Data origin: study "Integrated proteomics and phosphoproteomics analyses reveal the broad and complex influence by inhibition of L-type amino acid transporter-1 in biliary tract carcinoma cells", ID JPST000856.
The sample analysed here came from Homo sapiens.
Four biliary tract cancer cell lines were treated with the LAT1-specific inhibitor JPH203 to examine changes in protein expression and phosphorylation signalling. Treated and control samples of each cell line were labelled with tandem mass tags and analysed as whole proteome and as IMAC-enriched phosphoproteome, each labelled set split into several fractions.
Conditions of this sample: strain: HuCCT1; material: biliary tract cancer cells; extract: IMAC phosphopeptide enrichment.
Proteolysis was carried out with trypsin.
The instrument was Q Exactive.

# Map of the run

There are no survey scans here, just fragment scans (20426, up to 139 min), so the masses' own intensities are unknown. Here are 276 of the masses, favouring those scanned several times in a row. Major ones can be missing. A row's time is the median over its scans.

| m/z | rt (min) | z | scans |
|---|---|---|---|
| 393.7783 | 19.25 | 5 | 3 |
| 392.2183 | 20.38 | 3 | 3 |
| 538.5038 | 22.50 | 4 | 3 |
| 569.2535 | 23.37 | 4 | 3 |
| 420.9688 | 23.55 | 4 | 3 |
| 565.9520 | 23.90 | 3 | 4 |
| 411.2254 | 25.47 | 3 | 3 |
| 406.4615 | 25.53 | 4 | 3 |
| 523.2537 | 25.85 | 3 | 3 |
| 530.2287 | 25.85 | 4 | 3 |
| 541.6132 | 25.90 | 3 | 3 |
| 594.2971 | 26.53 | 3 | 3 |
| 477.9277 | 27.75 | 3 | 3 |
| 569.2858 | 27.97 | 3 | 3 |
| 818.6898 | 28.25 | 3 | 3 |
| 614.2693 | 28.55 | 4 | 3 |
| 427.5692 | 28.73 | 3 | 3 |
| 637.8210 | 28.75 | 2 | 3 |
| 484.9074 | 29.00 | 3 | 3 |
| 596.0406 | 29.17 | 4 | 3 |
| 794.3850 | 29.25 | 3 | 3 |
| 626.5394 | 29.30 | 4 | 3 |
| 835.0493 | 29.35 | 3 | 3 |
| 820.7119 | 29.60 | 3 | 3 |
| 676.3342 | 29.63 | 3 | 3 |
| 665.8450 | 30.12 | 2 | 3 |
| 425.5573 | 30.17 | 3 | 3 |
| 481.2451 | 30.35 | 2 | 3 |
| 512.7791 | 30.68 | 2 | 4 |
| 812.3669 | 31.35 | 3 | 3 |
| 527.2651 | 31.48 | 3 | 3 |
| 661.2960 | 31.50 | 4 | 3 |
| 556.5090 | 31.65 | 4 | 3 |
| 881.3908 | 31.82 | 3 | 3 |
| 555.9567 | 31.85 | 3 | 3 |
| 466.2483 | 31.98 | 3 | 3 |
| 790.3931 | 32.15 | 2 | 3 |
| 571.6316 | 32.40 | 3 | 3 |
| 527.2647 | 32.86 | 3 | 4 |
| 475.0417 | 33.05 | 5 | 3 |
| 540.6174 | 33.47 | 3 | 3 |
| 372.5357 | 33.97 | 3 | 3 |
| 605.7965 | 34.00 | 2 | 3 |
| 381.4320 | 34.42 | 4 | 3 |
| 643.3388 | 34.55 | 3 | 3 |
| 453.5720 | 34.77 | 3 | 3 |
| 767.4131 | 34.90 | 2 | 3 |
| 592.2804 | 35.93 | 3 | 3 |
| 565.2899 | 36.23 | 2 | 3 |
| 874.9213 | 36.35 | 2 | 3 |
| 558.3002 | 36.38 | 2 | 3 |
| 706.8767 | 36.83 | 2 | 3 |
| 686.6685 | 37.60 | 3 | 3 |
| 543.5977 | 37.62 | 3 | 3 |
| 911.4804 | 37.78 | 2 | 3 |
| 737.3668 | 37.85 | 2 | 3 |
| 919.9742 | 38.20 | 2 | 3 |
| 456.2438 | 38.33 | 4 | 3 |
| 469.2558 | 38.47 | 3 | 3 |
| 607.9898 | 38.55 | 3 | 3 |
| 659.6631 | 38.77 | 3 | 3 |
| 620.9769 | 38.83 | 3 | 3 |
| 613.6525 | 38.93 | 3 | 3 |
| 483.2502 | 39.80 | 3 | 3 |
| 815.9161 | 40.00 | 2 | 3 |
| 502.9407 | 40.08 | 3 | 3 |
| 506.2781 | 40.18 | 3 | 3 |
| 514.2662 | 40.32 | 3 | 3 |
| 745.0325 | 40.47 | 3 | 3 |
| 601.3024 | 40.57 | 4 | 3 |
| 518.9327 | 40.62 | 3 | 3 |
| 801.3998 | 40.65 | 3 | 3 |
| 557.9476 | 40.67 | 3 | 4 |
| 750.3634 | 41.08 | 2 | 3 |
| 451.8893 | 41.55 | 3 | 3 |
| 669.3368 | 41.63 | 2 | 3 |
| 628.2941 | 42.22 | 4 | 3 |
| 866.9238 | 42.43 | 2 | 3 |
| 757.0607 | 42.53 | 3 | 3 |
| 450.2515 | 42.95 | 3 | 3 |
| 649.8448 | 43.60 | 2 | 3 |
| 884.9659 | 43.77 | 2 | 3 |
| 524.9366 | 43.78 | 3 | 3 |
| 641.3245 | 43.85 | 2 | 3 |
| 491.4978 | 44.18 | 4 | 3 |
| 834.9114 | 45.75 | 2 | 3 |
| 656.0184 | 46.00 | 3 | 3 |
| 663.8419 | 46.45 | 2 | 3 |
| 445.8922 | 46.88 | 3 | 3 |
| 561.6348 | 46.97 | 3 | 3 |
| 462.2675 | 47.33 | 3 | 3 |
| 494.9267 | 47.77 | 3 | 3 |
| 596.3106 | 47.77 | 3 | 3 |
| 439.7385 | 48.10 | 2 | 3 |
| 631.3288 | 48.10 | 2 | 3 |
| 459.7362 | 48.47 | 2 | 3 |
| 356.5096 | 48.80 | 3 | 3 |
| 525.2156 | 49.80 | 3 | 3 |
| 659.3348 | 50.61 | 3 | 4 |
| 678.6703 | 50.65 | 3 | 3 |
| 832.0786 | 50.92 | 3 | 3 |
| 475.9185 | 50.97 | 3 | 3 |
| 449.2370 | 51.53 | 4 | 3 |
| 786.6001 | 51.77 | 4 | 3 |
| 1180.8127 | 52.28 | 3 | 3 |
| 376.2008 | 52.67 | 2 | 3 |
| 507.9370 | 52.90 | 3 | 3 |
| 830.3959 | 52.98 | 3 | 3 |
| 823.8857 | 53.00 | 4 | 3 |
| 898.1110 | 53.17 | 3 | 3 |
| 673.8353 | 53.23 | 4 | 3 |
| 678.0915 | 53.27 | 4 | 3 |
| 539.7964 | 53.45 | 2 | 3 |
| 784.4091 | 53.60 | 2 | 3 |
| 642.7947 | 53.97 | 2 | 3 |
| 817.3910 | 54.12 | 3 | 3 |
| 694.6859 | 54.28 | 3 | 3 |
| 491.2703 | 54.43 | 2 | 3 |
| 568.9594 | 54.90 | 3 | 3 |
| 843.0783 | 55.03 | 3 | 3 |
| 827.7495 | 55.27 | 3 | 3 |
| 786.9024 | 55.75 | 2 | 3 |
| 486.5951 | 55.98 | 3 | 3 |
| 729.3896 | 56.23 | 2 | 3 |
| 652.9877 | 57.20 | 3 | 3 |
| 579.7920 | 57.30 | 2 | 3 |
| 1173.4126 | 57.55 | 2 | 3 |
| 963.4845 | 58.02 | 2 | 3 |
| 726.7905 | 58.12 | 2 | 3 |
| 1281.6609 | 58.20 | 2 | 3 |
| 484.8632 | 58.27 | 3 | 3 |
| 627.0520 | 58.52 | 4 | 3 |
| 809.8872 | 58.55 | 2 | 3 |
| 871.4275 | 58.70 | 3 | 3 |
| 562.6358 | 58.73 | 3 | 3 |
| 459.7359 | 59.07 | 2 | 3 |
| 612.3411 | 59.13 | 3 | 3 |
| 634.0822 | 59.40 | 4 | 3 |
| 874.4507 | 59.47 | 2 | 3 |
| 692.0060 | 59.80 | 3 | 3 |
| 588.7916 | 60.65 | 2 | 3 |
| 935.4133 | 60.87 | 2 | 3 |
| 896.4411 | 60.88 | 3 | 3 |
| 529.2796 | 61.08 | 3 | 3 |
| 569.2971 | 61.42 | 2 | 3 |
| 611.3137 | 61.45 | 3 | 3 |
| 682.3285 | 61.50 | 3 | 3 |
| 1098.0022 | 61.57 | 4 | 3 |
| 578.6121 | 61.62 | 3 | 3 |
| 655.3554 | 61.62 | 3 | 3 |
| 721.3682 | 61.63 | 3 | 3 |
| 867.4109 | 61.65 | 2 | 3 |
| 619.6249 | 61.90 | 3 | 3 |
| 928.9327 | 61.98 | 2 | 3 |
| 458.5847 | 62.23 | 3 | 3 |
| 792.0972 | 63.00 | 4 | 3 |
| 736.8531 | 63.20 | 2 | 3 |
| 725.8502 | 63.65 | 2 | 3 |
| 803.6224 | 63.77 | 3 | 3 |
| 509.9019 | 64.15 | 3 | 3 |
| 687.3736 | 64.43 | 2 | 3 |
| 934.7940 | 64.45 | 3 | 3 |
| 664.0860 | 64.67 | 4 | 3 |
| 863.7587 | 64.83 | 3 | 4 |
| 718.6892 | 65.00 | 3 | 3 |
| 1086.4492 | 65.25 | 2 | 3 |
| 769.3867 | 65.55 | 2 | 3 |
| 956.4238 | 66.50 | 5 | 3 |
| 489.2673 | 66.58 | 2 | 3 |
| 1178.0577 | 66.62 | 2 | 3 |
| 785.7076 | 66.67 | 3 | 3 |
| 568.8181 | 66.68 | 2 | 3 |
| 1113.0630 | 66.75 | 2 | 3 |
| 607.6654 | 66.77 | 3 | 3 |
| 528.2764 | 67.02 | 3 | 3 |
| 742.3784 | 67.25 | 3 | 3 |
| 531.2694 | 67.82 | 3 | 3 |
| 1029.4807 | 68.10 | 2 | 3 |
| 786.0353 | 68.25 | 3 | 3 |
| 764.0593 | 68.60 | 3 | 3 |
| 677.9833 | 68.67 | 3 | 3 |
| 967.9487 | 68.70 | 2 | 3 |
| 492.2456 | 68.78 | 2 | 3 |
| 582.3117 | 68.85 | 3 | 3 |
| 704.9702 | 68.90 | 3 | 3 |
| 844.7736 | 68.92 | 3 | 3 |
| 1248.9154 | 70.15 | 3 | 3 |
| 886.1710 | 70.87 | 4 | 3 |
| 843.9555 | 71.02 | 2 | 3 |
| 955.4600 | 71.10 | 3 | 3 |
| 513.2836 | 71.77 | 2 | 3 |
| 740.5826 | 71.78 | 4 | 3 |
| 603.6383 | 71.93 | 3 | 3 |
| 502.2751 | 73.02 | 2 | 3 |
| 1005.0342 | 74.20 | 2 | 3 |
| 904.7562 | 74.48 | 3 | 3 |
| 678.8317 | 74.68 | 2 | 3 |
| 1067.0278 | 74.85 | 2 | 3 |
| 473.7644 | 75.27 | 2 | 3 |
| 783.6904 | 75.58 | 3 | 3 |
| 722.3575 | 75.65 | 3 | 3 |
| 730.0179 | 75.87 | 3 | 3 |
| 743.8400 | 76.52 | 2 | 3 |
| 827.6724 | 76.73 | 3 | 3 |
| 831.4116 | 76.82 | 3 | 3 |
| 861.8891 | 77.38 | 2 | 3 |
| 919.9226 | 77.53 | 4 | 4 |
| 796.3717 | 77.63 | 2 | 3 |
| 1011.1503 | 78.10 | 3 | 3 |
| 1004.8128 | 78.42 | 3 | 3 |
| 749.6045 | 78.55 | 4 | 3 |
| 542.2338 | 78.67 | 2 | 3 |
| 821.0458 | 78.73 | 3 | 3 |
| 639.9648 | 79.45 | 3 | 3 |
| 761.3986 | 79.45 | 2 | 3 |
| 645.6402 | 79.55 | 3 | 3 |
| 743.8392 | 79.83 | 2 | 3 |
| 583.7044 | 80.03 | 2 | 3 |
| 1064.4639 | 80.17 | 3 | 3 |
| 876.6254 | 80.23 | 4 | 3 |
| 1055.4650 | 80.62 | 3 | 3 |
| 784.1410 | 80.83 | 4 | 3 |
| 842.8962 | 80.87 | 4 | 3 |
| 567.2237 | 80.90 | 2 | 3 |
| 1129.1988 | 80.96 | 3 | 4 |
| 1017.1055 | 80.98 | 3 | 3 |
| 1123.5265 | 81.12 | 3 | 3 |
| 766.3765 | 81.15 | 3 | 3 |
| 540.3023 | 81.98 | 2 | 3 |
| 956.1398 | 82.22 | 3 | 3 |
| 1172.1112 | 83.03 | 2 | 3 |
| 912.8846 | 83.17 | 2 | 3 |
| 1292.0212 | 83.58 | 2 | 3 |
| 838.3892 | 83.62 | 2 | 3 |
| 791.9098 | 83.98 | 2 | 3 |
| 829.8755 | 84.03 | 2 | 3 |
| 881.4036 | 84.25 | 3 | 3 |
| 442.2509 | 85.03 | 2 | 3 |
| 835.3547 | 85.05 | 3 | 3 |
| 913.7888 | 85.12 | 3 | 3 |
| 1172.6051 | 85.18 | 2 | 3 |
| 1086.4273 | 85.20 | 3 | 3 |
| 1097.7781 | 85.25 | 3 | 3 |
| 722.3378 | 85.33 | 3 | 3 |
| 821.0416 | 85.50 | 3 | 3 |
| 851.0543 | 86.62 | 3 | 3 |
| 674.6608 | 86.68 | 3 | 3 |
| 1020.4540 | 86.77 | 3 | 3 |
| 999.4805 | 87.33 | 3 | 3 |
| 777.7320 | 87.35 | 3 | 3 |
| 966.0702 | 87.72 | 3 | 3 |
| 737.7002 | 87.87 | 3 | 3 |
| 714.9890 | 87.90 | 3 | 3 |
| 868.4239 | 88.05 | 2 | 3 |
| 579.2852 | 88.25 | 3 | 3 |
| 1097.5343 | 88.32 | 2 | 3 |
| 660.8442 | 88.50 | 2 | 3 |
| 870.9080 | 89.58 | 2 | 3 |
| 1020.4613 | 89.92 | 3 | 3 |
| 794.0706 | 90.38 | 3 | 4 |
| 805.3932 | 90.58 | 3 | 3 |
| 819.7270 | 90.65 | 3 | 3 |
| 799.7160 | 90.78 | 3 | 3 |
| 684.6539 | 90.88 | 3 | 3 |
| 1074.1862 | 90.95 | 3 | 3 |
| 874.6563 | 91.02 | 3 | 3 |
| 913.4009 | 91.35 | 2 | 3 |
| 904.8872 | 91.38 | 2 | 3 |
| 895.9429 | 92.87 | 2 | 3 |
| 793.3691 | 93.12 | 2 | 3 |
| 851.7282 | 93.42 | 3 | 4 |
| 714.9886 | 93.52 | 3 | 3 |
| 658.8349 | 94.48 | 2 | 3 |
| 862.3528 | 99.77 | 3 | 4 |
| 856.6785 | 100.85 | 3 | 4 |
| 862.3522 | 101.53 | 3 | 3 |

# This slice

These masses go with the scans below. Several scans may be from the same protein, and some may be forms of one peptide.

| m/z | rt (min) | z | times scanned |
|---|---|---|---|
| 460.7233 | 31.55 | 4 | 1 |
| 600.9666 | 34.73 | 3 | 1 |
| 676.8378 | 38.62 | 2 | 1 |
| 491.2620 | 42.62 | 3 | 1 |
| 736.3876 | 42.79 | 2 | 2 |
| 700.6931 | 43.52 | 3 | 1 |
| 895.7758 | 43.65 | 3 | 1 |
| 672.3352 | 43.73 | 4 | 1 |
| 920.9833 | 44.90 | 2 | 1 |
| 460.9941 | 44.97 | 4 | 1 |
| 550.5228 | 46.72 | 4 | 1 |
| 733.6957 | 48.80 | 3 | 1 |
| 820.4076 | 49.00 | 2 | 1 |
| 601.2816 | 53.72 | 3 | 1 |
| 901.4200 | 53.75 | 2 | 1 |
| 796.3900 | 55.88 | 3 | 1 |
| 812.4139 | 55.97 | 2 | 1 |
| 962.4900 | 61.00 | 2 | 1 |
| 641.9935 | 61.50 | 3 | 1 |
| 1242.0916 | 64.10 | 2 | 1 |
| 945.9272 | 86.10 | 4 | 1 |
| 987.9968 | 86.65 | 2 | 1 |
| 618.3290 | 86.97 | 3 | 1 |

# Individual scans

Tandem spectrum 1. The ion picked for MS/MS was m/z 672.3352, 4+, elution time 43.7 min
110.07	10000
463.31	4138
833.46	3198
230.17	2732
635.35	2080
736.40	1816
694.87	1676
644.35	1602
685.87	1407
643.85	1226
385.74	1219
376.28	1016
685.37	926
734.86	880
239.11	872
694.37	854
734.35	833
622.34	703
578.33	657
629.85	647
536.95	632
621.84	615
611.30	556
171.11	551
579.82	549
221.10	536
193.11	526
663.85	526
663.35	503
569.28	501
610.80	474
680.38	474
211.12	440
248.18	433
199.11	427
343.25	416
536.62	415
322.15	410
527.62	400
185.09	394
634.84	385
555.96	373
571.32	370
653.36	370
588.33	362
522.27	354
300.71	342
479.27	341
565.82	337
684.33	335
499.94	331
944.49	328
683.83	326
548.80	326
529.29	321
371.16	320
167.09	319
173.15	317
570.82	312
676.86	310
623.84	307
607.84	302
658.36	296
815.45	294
Suggested sequence: (tmt)-LTRTS(ph)GETTQTHTEPTGDSK(tmt) as its M+1 isotope
Probability: 0.65
Close rivals: (tmt)-LTRT(ph)SGETTQTHTEPTGDSK(tmt) as its M+1 isotope (0.20); (tmt)-LTRTSGET(ph)TQTHTEPTGDSK(tmt) as its M+1 isotope (0.05); (tmt)-LT(ph)RTSGETTQTHTEPTGDSK(tmt) as its M+1 isotope (0.05)
Too few site-determining ions to place the modification firmly.
Source protein: Proliferation marker protein Ki-67 (MKI67, P46013)
Marked peaks, assuming the first: H immonium at 110.07, int(PT-CO) at 171.11, int(PT) at 199.11, int(TH-CO) at 211.12, int(TH-H2O) at 221.10, intact tag at 230.17, int(TH) at 239.11, b3 2+ at 300.71, b1 at 343.25, int(PTGD) at 371.16, y1 at 376.28, b5-H3PO4 2+ at 385.74, y2 at 463.31, b8-H3PO4 2+ at 529.29, b8-H2O 2+ at 569.28, y3 at 578.33, b9-H3PO4 2+ at 579.82, y4 at 635.35, b10-H3PO4 2+ at 643.85, b10-H3PO4 2+ isotope at 644.35, b10-H2O 2+ at 683.83, b10-H2O 2+ isotope at 684.33, b11-H3PO4 2+ at 694.37, b11-H3PO4 2+ isotope at 694.87, b11-H2O 2+ at 734.35, b11-H2O 2+ isotope at 734.86, y5 at 736.40, y6-H2O at 815.45, y6 at 833.46, y7-H2O at 944.49

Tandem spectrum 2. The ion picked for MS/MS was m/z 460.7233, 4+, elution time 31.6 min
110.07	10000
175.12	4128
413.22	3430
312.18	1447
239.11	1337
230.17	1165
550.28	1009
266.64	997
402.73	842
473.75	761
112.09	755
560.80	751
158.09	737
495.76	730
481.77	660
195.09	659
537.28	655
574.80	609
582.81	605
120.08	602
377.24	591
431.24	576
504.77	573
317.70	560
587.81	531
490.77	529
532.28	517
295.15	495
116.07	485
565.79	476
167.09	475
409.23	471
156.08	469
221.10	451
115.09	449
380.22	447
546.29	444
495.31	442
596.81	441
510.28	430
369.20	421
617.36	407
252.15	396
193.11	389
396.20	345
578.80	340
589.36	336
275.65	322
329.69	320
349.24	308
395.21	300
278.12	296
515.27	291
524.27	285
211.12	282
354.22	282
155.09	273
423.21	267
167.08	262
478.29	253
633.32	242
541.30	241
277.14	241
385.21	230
Suggested sequence: (tmt)-FTRTS(ph)GETTHTHR
Probability: 0.55
Close rivals: (tmt)-FTRT(ph)SGETTHTHR (0.40)
Too few site-determining ions to place the modification firmly.
Source protein: Proliferation marker protein Ki-67 (MKI67, P46013)
Marked peaks, assuming the first: H immonium at 110.07, R-NH3 immonium at 112.09, F immonium at 120.08, y1-NH3 at 158.09, y1 at 175.12, int(TH-CO) at 211.12, int(TH-H2O) at 221.10, intact tag at 230.17, int(TH) at 239.11, y4-H2O 2+ at 266.64, y4 2+ at 275.65, y2-NH3 at 295.15, y2 at 312.18, b3 2+ at 317.70, a1 at 349.24, b1 at 377.24, y3-H2O at 395.21, y3-NH3 at 396.20, b5-H3PO4 2+ at 402.73, y3 at 413.22, b6-H3PO4 2+ at 431.24, b2 at 478.29, b7-H3PO4 2+ at 495.76, b8-H3PO4 2+ at 546.29, y4 at 550.28, b9-H3PO4 2+ at 596.81, b3-NH3 at 617.36, y5-H2O at 633.32

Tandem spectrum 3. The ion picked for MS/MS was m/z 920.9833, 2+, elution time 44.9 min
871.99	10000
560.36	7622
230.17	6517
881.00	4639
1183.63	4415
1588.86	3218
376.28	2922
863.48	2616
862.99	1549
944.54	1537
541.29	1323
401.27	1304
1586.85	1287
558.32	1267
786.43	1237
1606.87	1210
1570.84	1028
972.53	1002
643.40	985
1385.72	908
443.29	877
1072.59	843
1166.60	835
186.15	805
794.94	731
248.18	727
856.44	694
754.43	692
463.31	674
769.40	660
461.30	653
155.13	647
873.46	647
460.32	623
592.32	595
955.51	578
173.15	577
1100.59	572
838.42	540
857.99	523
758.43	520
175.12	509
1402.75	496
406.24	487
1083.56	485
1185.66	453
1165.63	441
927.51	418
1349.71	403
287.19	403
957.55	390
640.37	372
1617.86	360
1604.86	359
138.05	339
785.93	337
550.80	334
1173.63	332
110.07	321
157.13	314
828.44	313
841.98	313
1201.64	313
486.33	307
Suggested sequence: (tmt)-GRDVESVQT(ph)PSK(tmt)
Probability: 0.99
Source protein: Proliferation marker protein Ki-67 (MKI67, P46013)
Marked peaks: intact tag at 230.17, b1 at 287.19, y1 at 376.28, b2 at 443.29, y2 at 463.31, b3-NH3 at 541.29, b8 2+ at 550.80, b3 at 558.32, y3 at 560.36, b9-H3PO4 2+ at 592.32, b4-NH3 at 640.37, y4-H3PO4 at 643.40, a5 at 758.43, b5-NH3 at 769.40, b5 at 786.43, b6-NH3 at 856.44, precursor-H3PO4 2+ at 871.99, b6 at 873.46, a7 at 944.54, b7-NH3 at 955.51, y7-H3PO4 at 957.55, b7 at 972.53, a8 at 1072.59, b8-NH3 at 1083.56, b8 at 1100.59, b9-H3PO4 at 1183.63, y9-H3PO4 at 1185.66

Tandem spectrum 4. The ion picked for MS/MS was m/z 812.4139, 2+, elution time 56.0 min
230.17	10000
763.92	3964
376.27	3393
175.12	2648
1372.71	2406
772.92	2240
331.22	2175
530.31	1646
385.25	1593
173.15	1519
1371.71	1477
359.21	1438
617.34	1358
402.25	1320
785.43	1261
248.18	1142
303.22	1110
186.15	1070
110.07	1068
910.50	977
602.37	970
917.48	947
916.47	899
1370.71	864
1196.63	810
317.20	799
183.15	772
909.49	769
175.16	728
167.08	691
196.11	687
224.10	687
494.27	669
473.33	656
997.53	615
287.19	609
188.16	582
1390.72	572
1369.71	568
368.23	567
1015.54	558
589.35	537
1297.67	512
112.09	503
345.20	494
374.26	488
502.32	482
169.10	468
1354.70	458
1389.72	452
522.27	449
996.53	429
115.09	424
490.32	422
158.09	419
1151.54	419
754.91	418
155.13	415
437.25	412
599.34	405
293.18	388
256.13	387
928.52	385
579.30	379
Suggested sequence: (tmt)-TAQSPAMVGS(ph)PIR
Probability: 0.99
Source protein: Transcription initiation factor TFIID subunit 3 (TAF3, Q5VWG9)
Marked peaks: R-NH3 immonium at 112.09, y1-NH3 at 158.09, y1 at 175.12, intact tag at 230.17, int(SPA) at 256.13, a1 at 303.22, b1 at 331.22, y3-NH3 at 368.23, a2 at 374.26, y3 at 385.25, b2 at 402.25, a3 at 502.32, b3 at 530.31, a4 at 589.35, b4-H2O at 599.34, b4 at 617.34, b6 at 785.43, y9-H3PO4 at 909.49, b7 at 916.47, b7 isotope at 917.48, y10-H3PO4 at 996.53, b8-H2O at 997.53, b8 at 1015.54

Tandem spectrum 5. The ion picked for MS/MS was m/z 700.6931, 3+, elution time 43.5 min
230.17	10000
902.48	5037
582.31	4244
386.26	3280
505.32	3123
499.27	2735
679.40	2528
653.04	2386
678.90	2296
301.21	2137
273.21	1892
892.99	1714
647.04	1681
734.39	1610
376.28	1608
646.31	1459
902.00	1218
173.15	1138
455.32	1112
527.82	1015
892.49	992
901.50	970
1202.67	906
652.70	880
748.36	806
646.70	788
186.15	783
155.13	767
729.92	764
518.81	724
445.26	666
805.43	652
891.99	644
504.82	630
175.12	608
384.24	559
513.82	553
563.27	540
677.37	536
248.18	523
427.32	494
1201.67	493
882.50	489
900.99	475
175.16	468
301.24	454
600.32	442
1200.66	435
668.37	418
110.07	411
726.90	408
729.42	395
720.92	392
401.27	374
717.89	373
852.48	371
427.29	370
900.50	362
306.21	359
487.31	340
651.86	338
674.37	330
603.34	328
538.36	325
Suggested sequence: (tmt)-AM(ox)DT(ph)PK(tmt)PAGGDEK(tmt)
Probability: 0.99
Source protein: Proliferation marker protein Ki-67 (MKI67, P46013)
Marked peaks: intact tag at 230.17, a1 at 273.21, b1 at 301.21, y1 at 376.28, b2-CH4SO at 384.24, y2-H2O at 487.31, b3-CH4SO at 499.27, y2 at 505.32, b3 at 563.27, b4-H3PO4 at 646.31, y4 at 677.37, y9 2+ at 678.90, y9 2+ isotope at 679.40, y5 at 734.39, y6 at 805.43, y7 at 902.48

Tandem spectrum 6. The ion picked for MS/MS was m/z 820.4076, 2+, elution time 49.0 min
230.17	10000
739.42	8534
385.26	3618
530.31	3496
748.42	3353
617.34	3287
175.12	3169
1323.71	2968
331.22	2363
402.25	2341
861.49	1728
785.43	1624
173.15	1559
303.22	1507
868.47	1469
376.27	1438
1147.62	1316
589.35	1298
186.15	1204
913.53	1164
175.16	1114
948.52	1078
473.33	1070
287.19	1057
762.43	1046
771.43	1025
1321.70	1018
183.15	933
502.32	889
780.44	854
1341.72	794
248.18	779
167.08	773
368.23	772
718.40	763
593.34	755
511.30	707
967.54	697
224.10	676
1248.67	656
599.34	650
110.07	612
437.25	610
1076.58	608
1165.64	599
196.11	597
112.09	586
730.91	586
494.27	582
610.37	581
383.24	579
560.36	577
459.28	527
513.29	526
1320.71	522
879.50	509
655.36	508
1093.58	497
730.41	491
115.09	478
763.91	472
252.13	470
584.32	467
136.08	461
Against scan 4, the neutral mass is about 15.99 Da heavier. The peaks in common include that scan's b1, b2, b3, b4, b6, y1 and y3.
Suggested sequence: (tmt)-TAQSPAM(ox)VGS(ph)PIR
Probability: 0.99
Source protein: Transcription initiation factor TFIID subunit 3 (TAF3, Q5VWG9)
Marked peaks: R-NH3 immonium at 112.09, y1 at 175.12, intact tag at 230.17, a1 at 303.22, b1 at 331.22, y3-NH3 at 368.23, y3 at 385.26, b2 at 402.25, a3 at 502.32, y5-H3PO4 at 511.30, b3-NH3 at 513.29, b3 at 530.31, a4 at 589.35, b4-H2O at 599.34, y6-H3PO4 at 610.37, b4 at 617.34, b6 at 785.43, b7-CH4SO at 868.47, b8-CH4SO at 967.54

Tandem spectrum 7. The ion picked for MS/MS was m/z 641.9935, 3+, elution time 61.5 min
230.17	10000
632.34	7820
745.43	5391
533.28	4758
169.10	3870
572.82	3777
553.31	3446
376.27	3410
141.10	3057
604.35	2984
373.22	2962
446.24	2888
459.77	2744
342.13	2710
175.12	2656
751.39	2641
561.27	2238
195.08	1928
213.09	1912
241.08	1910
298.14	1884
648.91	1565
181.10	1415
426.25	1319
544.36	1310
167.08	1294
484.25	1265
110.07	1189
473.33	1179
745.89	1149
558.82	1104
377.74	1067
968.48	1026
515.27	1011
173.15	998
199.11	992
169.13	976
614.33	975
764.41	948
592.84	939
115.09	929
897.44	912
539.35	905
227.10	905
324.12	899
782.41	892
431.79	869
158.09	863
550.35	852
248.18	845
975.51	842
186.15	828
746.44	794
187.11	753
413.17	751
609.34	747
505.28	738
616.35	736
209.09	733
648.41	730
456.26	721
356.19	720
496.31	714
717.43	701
Suggested sequence: (tmt)-TDSVIIADQTPT(ph)PTR
Probability: 0.95
Source protein: Cyclic AMP-dependent transcription factor ATF-7 (ATF7, P17544)
Marked peaks: y1-NH3 at 158.09, y1 at 175.12, intact tag at 230.17, y3-NH3 at 356.19, y3 at 373.22, b2 at 446.24, y4-H3PO4 at 456.26, a3 at 505.28, b3-H2O at 515.27, b3 at 533.28, y5-H3PO4 at 553.31, a4 at 604.35, precursor-H3PO4 3+ at 609.34, b4-H2O at 614.33, b4 at 632.34, a5 at 717.43, b5 at 745.43, y7-H3PO4 at 782.41, y8-H3PO4 at 897.44, y9-H3PO4 at 968.48

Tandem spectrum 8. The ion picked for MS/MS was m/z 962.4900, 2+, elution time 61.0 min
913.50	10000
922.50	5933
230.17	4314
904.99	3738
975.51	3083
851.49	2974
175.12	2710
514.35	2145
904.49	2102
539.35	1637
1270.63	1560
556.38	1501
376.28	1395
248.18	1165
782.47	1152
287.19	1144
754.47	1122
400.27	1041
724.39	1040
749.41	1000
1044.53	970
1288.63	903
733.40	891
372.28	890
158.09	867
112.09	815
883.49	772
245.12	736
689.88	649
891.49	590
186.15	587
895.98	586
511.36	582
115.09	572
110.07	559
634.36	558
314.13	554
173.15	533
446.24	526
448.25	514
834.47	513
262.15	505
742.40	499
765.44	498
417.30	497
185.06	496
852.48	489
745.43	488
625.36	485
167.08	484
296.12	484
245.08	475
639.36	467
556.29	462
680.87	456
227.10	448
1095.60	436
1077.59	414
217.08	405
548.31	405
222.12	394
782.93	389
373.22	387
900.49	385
Suggested sequence: (tmt)-TDSVIIADQT(ph)PTPTR
Probability: 0.20
Close rivals: (tmt)-TDSVIIADQTPT(ph)PTR (0.15); (tmt)-TDSVIIADQTPTPT(ph)R (0.05)
Too few site-determining ions to place the modification firmly.
Source protein: Cyclic AMP-dependent transcription factor ATF-7 (ATF7, P17544), if the peptide is right
Marked peaks, assuming the first: R-NH3 immonium at 112.09, y1-NH3 at 158.09, y1 at 175.12, intact tag at 230.17, y3 at 373.22, b2 at 446.24, b5 at 745.43, precursor-H3PO4 2+ at 913.50

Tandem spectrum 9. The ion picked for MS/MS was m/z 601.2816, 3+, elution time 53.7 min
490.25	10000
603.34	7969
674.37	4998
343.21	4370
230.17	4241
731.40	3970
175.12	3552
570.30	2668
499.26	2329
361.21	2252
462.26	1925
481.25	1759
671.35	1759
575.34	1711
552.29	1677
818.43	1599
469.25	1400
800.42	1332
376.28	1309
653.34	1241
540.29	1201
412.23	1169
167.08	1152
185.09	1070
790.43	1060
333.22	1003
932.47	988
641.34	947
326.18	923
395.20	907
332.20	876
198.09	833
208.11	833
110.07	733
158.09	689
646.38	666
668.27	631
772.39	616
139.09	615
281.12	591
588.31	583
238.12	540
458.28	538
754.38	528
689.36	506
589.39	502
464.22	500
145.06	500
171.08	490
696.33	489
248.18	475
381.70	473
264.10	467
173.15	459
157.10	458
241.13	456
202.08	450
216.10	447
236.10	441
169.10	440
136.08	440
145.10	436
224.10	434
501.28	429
Suggested sequence: (tmt)-MELAGSNTTASS(ph)PAR
Probability: 0.95
Source protein: Bromodomain adjacent to zinc finger domain protein 2A (BAZ2A, Q9UIF9)
Marked peaks: int(GS) at 145.06, y1-NH3 at 158.09, int(PA) at 169.10, y1 at 175.12, int(NT-H2O) at 198.09, int(SN) at 202.08, int(NT) at 216.10, intact tag at 230.17, y3-NH3 at 326.18, a1 at 333.22, y3 at 343.21, b1 at 361.21, y4-H3PO4 at 412.23, a2 at 462.26, b2 at 490.25, y5-H3PO4 at 499.26, y6-H3PO4 at 570.30, a3 at 575.34, b3 at 603.34, a4 at 646.38, y6 at 668.27, y7-H3PO4 at 671.35, b4 at 674.37, b5 at 731.40, y8-H3PO4 at 772.39, a6 at 790.43, b6-H2O at 800.42, b6 at 818.43, b7 at 932.47

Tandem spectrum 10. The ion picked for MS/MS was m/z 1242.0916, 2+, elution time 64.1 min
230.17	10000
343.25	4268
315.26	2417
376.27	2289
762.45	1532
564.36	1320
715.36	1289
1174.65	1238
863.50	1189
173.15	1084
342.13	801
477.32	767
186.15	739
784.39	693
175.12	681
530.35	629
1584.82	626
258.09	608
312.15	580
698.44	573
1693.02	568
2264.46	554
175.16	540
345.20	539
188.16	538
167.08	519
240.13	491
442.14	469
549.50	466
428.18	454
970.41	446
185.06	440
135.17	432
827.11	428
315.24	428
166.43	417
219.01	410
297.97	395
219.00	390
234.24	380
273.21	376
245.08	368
Suggested sequence: (tmt)-IPC(cam)DS(ph)PQSDPVDTPTSTK(tmt)
Probability: 0.90
Close rivals: (tmt)-IPC(cam)DSPQS(ph)DPVDTPTSTK(tmt) (0.10)
Too few site-determining ions to place the modification firmly.
Source protein: Proliferation marker protein Ki-67 (MKI67, P46013)
Marked peaks, assuming the first: intact tag at 230.17, int(PC(cam)) at 258.09, int(DPV) at 312.15, a1 at 315.26, b1 at 343.25, y1 at 376.27, int(PQSD) at 428.18, y2 at 477.32, y3 at 564.36, b4 at 715.36, y5 at 762.45, b5-H3PO4 at 784.39, y6 at 863.50, y9 at 1174.65

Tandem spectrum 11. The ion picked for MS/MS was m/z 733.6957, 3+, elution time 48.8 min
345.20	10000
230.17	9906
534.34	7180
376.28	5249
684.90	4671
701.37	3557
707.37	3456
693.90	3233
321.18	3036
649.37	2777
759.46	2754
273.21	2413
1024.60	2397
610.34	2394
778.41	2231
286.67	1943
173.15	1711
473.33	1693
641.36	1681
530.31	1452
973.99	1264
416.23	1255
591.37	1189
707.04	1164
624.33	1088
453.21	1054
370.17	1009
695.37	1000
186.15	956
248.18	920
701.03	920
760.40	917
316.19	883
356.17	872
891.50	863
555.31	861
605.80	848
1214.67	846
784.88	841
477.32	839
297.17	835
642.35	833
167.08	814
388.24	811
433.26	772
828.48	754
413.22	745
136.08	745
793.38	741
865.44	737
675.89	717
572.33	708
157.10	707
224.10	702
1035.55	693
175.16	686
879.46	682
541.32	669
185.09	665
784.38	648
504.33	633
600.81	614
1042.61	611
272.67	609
Suggested sequence: (tmt)-DARSPSGPS(ph)GSLEN(deam)GTK(tmt)
Probability: 0.80
Source protein: Tripartite motif-containing protein 29 (TRIM29, Q14134), if the peptide is right
Marked peaks: int(SP-CO) at 157.10, int(SP-H2O) at 167.08, int(SP) at 185.09, intact tag at 230.17, b3 2+ at 286.67, b4-H2O 2+ at 321.18, b1 at 345.20, y1 at 376.28, a2 at 388.24, b6-H2O 2+ at 413.22, b2 at 416.23, y2 at 477.32, y3 at 534.34, b3-NH3 at 555.31, b3 at 572.33, b11-H3PO4 2+ at 605.80, b4-H2O at 641.36, b4-NH3 at 642.35, y4 at 649.37, precursor-H3PO4 3+ at 701.03, y5-H2O at 760.40, y5 at 778.41, b14-H3PO4 2+ at 784.38, b14-H3PO4 2+ isotope at 784.88, y6 at 891.50, y8 at 1035.55

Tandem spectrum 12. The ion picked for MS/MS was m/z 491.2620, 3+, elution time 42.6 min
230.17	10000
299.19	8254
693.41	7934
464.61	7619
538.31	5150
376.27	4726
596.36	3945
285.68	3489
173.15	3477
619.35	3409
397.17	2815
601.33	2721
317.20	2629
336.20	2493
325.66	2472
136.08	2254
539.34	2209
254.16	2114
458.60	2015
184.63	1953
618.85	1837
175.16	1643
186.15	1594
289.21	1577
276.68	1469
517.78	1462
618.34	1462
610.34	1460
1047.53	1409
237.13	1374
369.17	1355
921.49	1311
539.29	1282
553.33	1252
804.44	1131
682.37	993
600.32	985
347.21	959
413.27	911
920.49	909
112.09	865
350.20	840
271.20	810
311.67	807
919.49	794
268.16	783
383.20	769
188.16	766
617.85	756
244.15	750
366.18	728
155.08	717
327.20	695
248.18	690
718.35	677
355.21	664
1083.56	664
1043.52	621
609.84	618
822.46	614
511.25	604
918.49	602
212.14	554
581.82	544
Suggested sequence: (tmt)-S(ph)PREPGYK(tmt)
Probability: 0.99
Source protein: Thyroid hormone receptor-associated protein 3 (THRAP3, Q9Y2W1)
Marked peaks: R-NH3 immonium at 112.09, Y immonium at 136.08, intact tag at 230.17, b3-H3PO4 2+ at 276.68, b3 2+ at 325.66, y4 2+ at 347.21, a1 at 369.17, y1 at 376.27, int(PRE) at 383.20, b1 at 397.17, precursor-H3PO4 3+ at 458.60, y7 2+ at 538.31, y2 at 539.34, y3 at 596.36, y4 at 693.41, y5-H2O at 804.44, y5 at 822.46

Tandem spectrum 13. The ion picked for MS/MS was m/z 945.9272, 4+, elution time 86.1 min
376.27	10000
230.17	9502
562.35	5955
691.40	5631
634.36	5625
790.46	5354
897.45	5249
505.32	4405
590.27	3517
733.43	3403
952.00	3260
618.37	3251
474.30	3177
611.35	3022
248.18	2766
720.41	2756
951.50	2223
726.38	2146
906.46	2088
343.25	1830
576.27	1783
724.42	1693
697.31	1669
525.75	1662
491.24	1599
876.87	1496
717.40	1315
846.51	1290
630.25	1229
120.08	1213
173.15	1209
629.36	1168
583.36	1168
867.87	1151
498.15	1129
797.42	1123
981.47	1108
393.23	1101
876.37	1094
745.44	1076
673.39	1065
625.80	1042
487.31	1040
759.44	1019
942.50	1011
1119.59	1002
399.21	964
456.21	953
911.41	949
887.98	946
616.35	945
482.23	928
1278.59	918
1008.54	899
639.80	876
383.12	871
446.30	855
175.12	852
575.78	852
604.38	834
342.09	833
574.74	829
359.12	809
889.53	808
Suggested sequence: (tmt)-YLVDGTK(tmt)PNAGS(ph)EEIS(ph)S(ph)EDDELVEEK(tmt)
Probability: 0.80
Source protein: Protein AATF (AATF, Q9NY61), if the peptide is right
Marked peaks: intact tag at 230.17, y1 at 376.27, b1 at 393.23, y2-H2O at 487.31, y2 at 505.32, y3-H2O at 616.35, b7 2+ at 618.37, y3 at 634.36, b4 at 720.41, y4 at 733.43, b10 2+ at 759.44, y5 at 846.51, b14-H3PO4 2+ at 951.50, b14-H3PO4 2+ isotope at 952.00

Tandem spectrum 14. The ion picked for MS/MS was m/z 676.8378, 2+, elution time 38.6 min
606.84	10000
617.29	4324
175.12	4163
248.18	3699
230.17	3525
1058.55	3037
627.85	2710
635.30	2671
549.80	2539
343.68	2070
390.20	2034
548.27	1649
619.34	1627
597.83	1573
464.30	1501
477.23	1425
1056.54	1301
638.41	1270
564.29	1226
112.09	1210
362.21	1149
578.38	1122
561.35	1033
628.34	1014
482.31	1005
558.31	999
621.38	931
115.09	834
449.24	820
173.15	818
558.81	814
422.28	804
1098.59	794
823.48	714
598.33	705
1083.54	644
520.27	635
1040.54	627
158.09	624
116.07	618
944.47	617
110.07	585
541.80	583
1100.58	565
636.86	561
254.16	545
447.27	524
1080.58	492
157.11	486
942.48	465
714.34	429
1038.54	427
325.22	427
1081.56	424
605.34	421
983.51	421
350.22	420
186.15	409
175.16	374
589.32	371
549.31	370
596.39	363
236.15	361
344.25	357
Suggested sequence: (tmt)-C(cam)SAS(ph)PPLRR
Probability: 0.99
Source protein: Proliferation marker protein Ki-67 (MKI67, P46013)
Marked peaks: R-NH3 immonium at 112.09, y1-H2O at 157.11, y1-NH3 at 158.09, y1 at 175.12, intact tag at 230.17, a1 at 362.21, b1 at 390.20, a2 at 449.24, int(PPLR) at 464.30, b2 at 477.23, a3 at 520.27, b3 at 548.27, b4-H3PO4 at 617.29, y5-NH3 at 621.38, precursor-H3PO4 2+ at 627.85, y5 at 638.41, b5-H3PO4 at 714.34, b8-H3PO4 at 1080.58

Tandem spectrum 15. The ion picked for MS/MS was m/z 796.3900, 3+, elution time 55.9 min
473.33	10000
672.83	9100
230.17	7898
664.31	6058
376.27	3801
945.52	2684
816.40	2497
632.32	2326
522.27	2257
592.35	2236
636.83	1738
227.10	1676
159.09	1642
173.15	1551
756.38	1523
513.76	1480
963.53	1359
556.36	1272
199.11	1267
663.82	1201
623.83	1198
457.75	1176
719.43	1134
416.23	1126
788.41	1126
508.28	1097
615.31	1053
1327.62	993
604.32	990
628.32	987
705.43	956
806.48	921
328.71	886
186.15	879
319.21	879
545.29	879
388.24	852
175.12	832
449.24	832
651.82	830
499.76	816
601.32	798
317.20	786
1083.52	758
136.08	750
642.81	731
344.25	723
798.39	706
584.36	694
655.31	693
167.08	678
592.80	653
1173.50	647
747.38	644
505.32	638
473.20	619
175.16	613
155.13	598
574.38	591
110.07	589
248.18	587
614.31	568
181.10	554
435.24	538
Suggested sequence: (tmt)-RNREEEWDPEYT(ph)PK(tmt)
Probability: 0.99
Source protein: Thyroid hormone receptor-associated protein 3 (THRAP3, Q9Y2W1)
Marked peaks: Y immonium at 136.08, W immonium at 159.09, int(PE-CO) at 199.11, int(PE) at 227.10, intact tag at 230.17, b3 2+ at 328.71, y1 at 376.27, b5-NH3 2+ at 449.24, b5 2+ at 457.75, y2 at 473.33, b6-NH3 2+ at 513.76, b6 2+ at 522.27, y3-H3PO4 at 556.36, b7 2+ at 615.31, b8-H2O 2+ at 663.82, b8-NH3 2+ at 664.31, b8 2+ at 672.83, y4-H3PO4 at 719.43, y6-H3PO4 at 945.52, b8-NH3 at 1327.62

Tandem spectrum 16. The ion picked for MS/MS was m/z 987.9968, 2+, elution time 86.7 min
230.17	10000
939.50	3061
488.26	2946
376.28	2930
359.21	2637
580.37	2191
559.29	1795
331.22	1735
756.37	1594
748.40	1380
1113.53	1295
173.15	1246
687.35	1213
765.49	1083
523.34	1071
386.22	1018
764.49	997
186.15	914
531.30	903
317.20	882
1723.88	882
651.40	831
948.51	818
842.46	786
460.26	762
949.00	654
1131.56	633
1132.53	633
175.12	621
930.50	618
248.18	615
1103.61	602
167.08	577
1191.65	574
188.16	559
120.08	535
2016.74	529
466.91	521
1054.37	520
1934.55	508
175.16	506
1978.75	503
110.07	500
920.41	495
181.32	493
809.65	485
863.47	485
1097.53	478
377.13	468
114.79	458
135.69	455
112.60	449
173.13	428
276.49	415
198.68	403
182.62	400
Suggested sequence: (tmt)-EEAQS(ph)LEDLAGFK(tmt)
Probability: 0.99
Source protein: Proliferation marker protein Ki-67 (MKI67, P46013)
Marked peaks: F immonium at 120.08, intact tag at 230.17, a1 at 331.22, b1 at 359.21, y1 at 376.28, a2 at 460.26, b2 at 488.26, y2 at 523.34, a3 at 531.30, b3 at 559.29, y3 at 580.37, y4 at 651.40, b4 at 687.35, b5-H3PO4 at 756.37, y5 at 764.49, b8-H3PO4 at 1113.53

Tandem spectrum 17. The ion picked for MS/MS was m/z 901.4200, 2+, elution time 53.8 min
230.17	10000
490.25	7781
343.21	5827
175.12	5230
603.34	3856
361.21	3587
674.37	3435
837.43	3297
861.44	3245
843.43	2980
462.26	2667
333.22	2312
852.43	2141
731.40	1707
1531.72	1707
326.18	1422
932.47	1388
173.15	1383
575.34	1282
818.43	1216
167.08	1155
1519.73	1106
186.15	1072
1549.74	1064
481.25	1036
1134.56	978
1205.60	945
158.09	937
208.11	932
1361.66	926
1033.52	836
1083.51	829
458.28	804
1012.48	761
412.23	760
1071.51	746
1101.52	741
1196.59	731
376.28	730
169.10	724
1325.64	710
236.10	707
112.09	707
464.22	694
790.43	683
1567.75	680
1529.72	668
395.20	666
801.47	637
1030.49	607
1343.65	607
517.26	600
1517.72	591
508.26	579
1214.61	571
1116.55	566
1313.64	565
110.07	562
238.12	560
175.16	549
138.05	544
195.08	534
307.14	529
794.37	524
The same neutral mass as scan 9, at another charge and at about the same time. Shared peaks include that scan's b2, b3, b4, b5, b6, b7, y1 and y3.
Suggested sequence: (tmt)-MELAGSNTTASS(ph)PAR
Probability: 0.98
Source protein: Bromodomain adjacent to zinc finger domain protein 2A (BAZ2A, Q9UIF9)
Marked peaks: R-NH3 immonium at 112.09, y1-NH3 at 158.09, int(PA) at 169.10, y1 at 175.12, intact tag at 230.17, y3-NH3 at 326.18, a1 at 333.22, y3 at 343.21, b1 at 361.21, y4-H3PO4 at 412.23, a2 at 462.26, b2 at 490.25, a3 at 575.34, b3 at 603.34, b4 at 674.37, b5 at 731.40, a6 at 790.43, b6 at 818.43, precursor-H3PO4 2+ at 852.43, b7 at 932.47, y11-H3PO4 at 1030.49, b8 at 1033.52, y12-H3PO4 at 1101.52, b9-H2O at 1116.55, b9 at 1134.56, b10 at 1205.60, y13-H3PO4 at 1214.61, y14-H3PO4 at 1343.65, b12-H3PO4 at 1361.66

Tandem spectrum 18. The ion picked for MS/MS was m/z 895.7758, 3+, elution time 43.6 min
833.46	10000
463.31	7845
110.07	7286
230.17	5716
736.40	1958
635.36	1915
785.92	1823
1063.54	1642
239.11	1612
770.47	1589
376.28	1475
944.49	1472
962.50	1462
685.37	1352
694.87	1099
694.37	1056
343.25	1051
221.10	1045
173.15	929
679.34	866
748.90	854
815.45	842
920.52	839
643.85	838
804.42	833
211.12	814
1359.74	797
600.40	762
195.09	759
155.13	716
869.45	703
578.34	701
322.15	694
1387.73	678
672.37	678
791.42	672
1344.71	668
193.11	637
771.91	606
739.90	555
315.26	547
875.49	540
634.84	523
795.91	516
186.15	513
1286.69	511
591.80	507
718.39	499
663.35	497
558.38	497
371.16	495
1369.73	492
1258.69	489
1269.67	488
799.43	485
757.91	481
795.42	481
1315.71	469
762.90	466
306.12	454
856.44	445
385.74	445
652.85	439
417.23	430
Suggested sequence: (tmt)-LTRTS(ph)GETTQTHTEPTGDSK(tmt)
Probability: 0.60
Close rivals: (tmt)-LTRT(ph)SGETTQTHTEPTGDSK(tmt) (0.20); (tmt)-LT(ph)RTSGETTQTHTEPTGDSK(tmt) (0.05)
Too few site-determining ions to place the modification firmly.
Source protein: Proliferation marker protein Ki-67 (MKI67, P46013)
Marked peaks, assuming the first: H immonium at 110.07, int(TH-CO) at 211.12, int(TH-H2O) at 221.10, intact tag at 230.17, int(TH) at 239.11, a1 at 315.26, b1 at 343.25, int(PTGD) at 371.16, y1 at 376.28, b5-H3PO4 2+ at 385.74, y6 2+ at 417.23, y2 at 463.31, y3 at 578.34, y9-H2O 2+ at 591.80, b3 at 600.40, y4 at 635.36, b10-H3PO4 2+ at 643.85, b11-H3PO4 2+ at 694.37, b11-H3PO4 2+ isotope at 694.87, y5-H2O at 718.39, y5 at 736.40, b12-H3PO4 2+ at 762.90, b5-H3PO4 at 770.47, y6-H2O at 815.45, y6 at 833.46, y7-H2O at 944.49, y7 at 962.50, y8 at 1063.54, b10-H3PO4 at 1286.69, b11-H3PO4 at 1387.73

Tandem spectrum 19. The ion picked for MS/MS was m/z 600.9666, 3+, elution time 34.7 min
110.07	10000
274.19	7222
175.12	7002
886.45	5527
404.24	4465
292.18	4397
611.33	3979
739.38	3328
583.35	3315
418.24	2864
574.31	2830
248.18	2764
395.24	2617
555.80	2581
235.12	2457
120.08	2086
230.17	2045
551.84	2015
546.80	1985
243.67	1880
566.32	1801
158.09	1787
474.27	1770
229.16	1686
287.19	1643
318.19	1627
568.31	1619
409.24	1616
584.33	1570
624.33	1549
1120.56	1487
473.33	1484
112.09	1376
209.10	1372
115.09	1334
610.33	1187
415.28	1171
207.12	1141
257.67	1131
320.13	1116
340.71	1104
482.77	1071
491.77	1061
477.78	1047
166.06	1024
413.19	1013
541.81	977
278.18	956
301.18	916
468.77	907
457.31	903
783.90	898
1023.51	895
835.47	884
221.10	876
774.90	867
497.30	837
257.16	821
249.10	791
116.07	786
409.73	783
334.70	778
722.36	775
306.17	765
Suggested sequence: (tmt)-ARGS(ph)PHFQHAEVR
Probability: 0.99
Source protein: Angiomotin-like protein 2 (AMOTL2, Q9Y2J4)
Marked peaks: H immonium at 110.07, R-NH3 immonium at 112.09, F immonium at 120.08, y1-NH3 at 158.09, y1 at 175.12, int(PH-CO) at 207.12, int(HA) at 209.10, b2 2+ at 229.16, intact tag at 230.17, int(PH) at 235.12, y2-NH3 at 257.16, b3 2+ at 257.67, y2 at 274.19, b4-H3PO4 2+ at 292.18, y5 2+ at 306.17, b5-H3PO4 2+ at 340.71, b6-H3PO4 2+ at 409.24, int(HFQ) at 413.19, b2 at 457.31, y4 at 474.27, b7-H3PO4 2+ at 482.77, b3-NH3 at 497.30, b8-H3PO4 2+ at 546.80, precursor-H3PO4 3+ at 568.31, b4-H3PO4 at 583.35, y5 at 611.33, y6-NH3 at 722.36, y6 at 739.38, y7 at 886.45, y8 at 1023.51, y9 at 1120.56

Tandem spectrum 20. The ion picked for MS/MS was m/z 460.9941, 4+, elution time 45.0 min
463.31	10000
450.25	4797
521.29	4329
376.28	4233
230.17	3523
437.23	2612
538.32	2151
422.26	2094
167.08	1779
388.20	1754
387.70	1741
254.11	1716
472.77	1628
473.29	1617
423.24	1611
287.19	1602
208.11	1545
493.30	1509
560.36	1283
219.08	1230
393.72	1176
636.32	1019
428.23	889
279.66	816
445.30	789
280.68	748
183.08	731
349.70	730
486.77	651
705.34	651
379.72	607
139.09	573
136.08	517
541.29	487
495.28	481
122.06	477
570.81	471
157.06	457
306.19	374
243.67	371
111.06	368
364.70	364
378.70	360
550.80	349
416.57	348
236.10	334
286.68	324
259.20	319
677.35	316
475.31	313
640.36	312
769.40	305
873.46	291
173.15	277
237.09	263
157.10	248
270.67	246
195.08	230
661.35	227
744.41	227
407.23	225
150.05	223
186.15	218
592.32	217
The same neutral mass as scan 3, in a different charge state and at about the same time. Recurring here: scan 3's b1, b6, b8 2+, y1, y2 and y3.
Suggested sequence: (tmt)-GRDVESVQT(ph)PSK(tmt)
Probability: 0.99
Source protein: Proliferation marker protein Ki-67 (MKI67, P46013)
Marked peaks: intact tag at 230.17, a1 at 259.20, b3 2+ at 279.66, y3 2+ at 280.68, b1 at 287.19, y1 at 376.28, b5 2+ at 393.72, b6-H2O 2+ at 428.23, b6 2+ at 437.23, y2-H2O at 445.30, y2 at 463.31, b7 2+ at 486.77, b3-NH3 at 541.29, b8 2+ at 550.80, y3 at 560.36, b9-H3PO4 2+ at 592.32, b4-NH3 at 640.36, b5-NH3 at 769.40, b6 at 873.46

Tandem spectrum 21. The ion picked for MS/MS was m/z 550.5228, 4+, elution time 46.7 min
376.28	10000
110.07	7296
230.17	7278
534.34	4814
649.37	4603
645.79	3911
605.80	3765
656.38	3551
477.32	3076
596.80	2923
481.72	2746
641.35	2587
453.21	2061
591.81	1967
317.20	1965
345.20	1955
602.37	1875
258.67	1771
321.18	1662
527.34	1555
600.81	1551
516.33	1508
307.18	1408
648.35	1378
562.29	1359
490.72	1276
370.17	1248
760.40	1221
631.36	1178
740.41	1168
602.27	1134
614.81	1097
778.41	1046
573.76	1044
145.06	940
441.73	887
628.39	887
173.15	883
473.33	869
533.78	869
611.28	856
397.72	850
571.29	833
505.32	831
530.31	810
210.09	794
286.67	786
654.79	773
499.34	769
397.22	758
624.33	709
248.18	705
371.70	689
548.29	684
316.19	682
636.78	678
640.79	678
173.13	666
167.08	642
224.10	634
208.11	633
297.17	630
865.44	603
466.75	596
Suggested sequence: (tmt)-DARS(ph)PSGPSGSLEN(deam)GTK(tmt)
Probability: 0.90
Source protein: Tripartite motif-containing protein 29 (TRIM29, Q14134)
Marked peaks: int(SG) at 145.06, intact tag at 230.17, y3-H2O 2+ at 258.67, b3 2+ at 286.67, y4-H2O 2+ at 316.19, a1 at 317.20, b4-H3PO4 2+ at 321.18, b1 at 345.20, b4 2+ at 370.17, y1 at 376.28, b7-H3PO4 2+ at 441.73, b6-H2O 2+ at 453.21, y2 at 477.32, b7-H2O 2+ at 481.72, b7 2+ at 490.72, y3-H2O at 516.33, b9-H3PO4 2+ at 533.78, y3 at 534.34, b10-H3PO4 2+ at 562.29, b9-H2O 2+ at 573.76, b10-H2O 2+ at 602.27, b11-H3PO4 2+ at 605.80, b10 2+ at 611.28, y4-H2O at 631.36, b4-H3PO4 at 641.35, b11-H2O 2+ at 645.79, y4 at 649.37, b11 2+ at 654.79, y5-H2O at 760.40, y5 at 778.41

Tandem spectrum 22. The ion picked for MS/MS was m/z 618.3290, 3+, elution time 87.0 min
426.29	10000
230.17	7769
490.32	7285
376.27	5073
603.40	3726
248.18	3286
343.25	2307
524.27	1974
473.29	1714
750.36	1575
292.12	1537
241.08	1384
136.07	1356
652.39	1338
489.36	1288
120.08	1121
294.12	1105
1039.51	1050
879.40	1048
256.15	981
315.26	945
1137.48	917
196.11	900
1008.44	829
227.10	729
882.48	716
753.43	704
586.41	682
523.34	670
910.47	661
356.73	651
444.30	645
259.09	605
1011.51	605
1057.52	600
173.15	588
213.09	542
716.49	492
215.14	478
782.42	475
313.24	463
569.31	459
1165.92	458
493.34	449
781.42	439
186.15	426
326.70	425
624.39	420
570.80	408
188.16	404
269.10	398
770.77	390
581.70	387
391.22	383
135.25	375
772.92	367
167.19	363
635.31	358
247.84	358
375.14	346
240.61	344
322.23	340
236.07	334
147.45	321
Suggested sequence: (tmt)-LT(ph)PEEEEILNK(tmt)
Probability: 0.99
Source protein: Small ribosomal subunit protein eS8 (RPS8, P62241)
Marked peaks: int(PE) at 227.10, intact tag at 230.17, int(EE-H2O) at 241.08, int(EE) at 259.09, a1 at 315.26, b1 at 343.25, y1 at 376.27, b2-H3PO4 at 426.29, y2-NH3 at 473.29, y2 at 490.32, b3-H3PO4 at 523.34, b2 at 524.27, y3 at 603.40, b4-H3PO4 at 652.39, y4 at 716.49, b4 at 750.36, b5-H3PO4 at 781.42, b5 at 879.40, b6-H3PO4 at 910.47, b6 at 1008.44, b7-H3PO4 at 1039.51, b7 at 1137.48

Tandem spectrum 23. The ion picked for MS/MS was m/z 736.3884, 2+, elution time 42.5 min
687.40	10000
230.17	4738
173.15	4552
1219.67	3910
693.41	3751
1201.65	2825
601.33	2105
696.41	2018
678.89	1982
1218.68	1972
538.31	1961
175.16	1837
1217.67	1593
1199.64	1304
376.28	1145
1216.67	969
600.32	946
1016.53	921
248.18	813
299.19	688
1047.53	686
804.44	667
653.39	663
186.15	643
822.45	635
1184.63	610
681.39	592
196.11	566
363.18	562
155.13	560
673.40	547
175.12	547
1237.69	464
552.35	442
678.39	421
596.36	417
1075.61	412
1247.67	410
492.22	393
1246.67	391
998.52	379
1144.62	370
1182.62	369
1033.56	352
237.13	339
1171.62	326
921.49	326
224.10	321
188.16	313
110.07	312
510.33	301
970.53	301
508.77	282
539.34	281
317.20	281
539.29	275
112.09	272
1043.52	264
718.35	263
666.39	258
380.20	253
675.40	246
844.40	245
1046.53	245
Same neutral mass as scan 12, at another charge and at about the same time. Shared peaks include that scan's y1, y2, y3, y4, y5 and y7 2+.
Suggested sequence: (tmt)-S(ph)PREPGYK(tmt)
Probability: 0.99
Source protein: Thyroid hormone receptor-associated protein 3 (THRAP3, Q9Y2W1)
Marked peaks: R-NH3 immonium at 112.09, intact tag at 230.17, y1 at 376.28, y7 2+ at 538.31, y2 at 539.34, b3-H3PO4 at 552.35, y3 at 596.36, y4-H2O at 675.40, b4-H3PO4 at 681.39, precursor-H3PO4 2+ at 687.40, y4 at 693.41, y5-H2O at 804.44, y5 at 822.45, b7-H3PO4 at 998.52, y7 at 1075.61

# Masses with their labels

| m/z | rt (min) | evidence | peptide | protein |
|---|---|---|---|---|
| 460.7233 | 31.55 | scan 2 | (tmt)-FTRTS(ph)GETTHTHR (site uncertain) | MKI67 |
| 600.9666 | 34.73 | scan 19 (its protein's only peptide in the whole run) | (tmt)-ARGS(ph)PHFQHAEVR | AMOTL2 (rests on one peptide) |
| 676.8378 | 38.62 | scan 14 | (tmt)-C(cam)SAS(ph)PPLRR | MKI67 |
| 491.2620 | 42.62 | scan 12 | (tmt)-S(ph)PREPGYK(tmt) | THRAP3 |
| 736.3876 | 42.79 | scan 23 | (tmt)-S(ph)PREPGYK(tmt) | THRAP3 |
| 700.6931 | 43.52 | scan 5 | (tmt)-AM(ox)DT(ph)PK(tmt)PAGGDEK(tmt) | MKI67 |
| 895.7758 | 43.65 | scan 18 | (tmt)-LTRTS(ph)GETTQTHTEPTGDSK(tmt) (site uncertain) | MKI67 |
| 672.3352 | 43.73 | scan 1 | (tmt)-LTRTS(ph)GETTQTHTEPTGDSK(tmt) as its M+1 isotope (site uncertain) | MKI67 |
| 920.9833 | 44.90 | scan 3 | (tmt)-GRDVESVQT(ph)PSK(tmt) | MKI67 |
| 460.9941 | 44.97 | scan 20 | (tmt)-GRDVESVQT(ph)PSK(tmt) | MKI67 |
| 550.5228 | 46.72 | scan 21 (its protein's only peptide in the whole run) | (tmt)-DARS(ph)PSGPSGSLEN(deam)GTK(tmt) | TRIM29 (rests on one peptide) |
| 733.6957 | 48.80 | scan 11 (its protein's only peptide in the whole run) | (tmt)-DARSPSGPS(ph)GSLEN(deam)GTK(tmt) (uncertain) | TRIM29, if the peptide is right (rests on one peptide) |
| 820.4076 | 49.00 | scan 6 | (tmt)-TAQSPAM(ox)VGS(ph)PIR | TAF3 |
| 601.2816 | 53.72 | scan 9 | (tmt)-MELAGSNTTASS(ph)PAR | BAZ2A |
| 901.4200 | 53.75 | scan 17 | (tmt)-MELAGSNTTASS(ph)PAR | BAZ2A |
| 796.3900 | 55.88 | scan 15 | (tmt)-RNREEEWDPEYT(ph)PK(tmt) | THRAP3 |
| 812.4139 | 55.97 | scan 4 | (tmt)-TAQSPAMVGS(ph)PIR | TAF3 |
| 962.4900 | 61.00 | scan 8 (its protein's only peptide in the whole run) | (tmt)-TDSVIIADQT(ph)PTPTR (only a guess) | ATF7, if the peptide is right (rests on one peptide) |
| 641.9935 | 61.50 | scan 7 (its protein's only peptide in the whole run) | (tmt)-TDSVIIADQTPT(ph)PTR | ATF7 (rests on one peptide) |
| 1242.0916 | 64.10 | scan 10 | (tmt)-IPC(cam)DS(ph)PQSDPVDTPTSTK(tmt) (site uncertain) | MKI67 |
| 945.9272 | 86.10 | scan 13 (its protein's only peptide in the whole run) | (tmt)-YLVDGTK(tmt)PNAGS(ph)EEIS(ph)S(ph)EDDELVEEK(tmt) (uncertain) | AATF, if the peptide is right (rests on one peptide) |
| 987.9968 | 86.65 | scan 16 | (tmt)-EEAQS(ph)LEDLAGFK(tmt) | MKI67 |
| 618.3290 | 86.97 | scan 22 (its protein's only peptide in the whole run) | (tmt)-LT(ph)PEEEEILNK(tmt) | RPS8 (rests on one peptide) |

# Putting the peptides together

- Scans 1, 2, 3, 5, 10, 14, 16, 18 and 20: 7 peptides of Proliferation marker protein Ki-67 (MKI67, P46013). These scans cover residues 320-331, 824-832, 1044-1056, 1094-1106, 1249-1266, 2265-2277 and 2501-2520 of its 3256 residues.
- Scans 12, 15 and 23: 2 peptides of Thyroid hormone receptor-associated protein 3 (THRAP3, Q9Y2W1). These scans cover residues 698-705 and 863-876 of its 955 residues.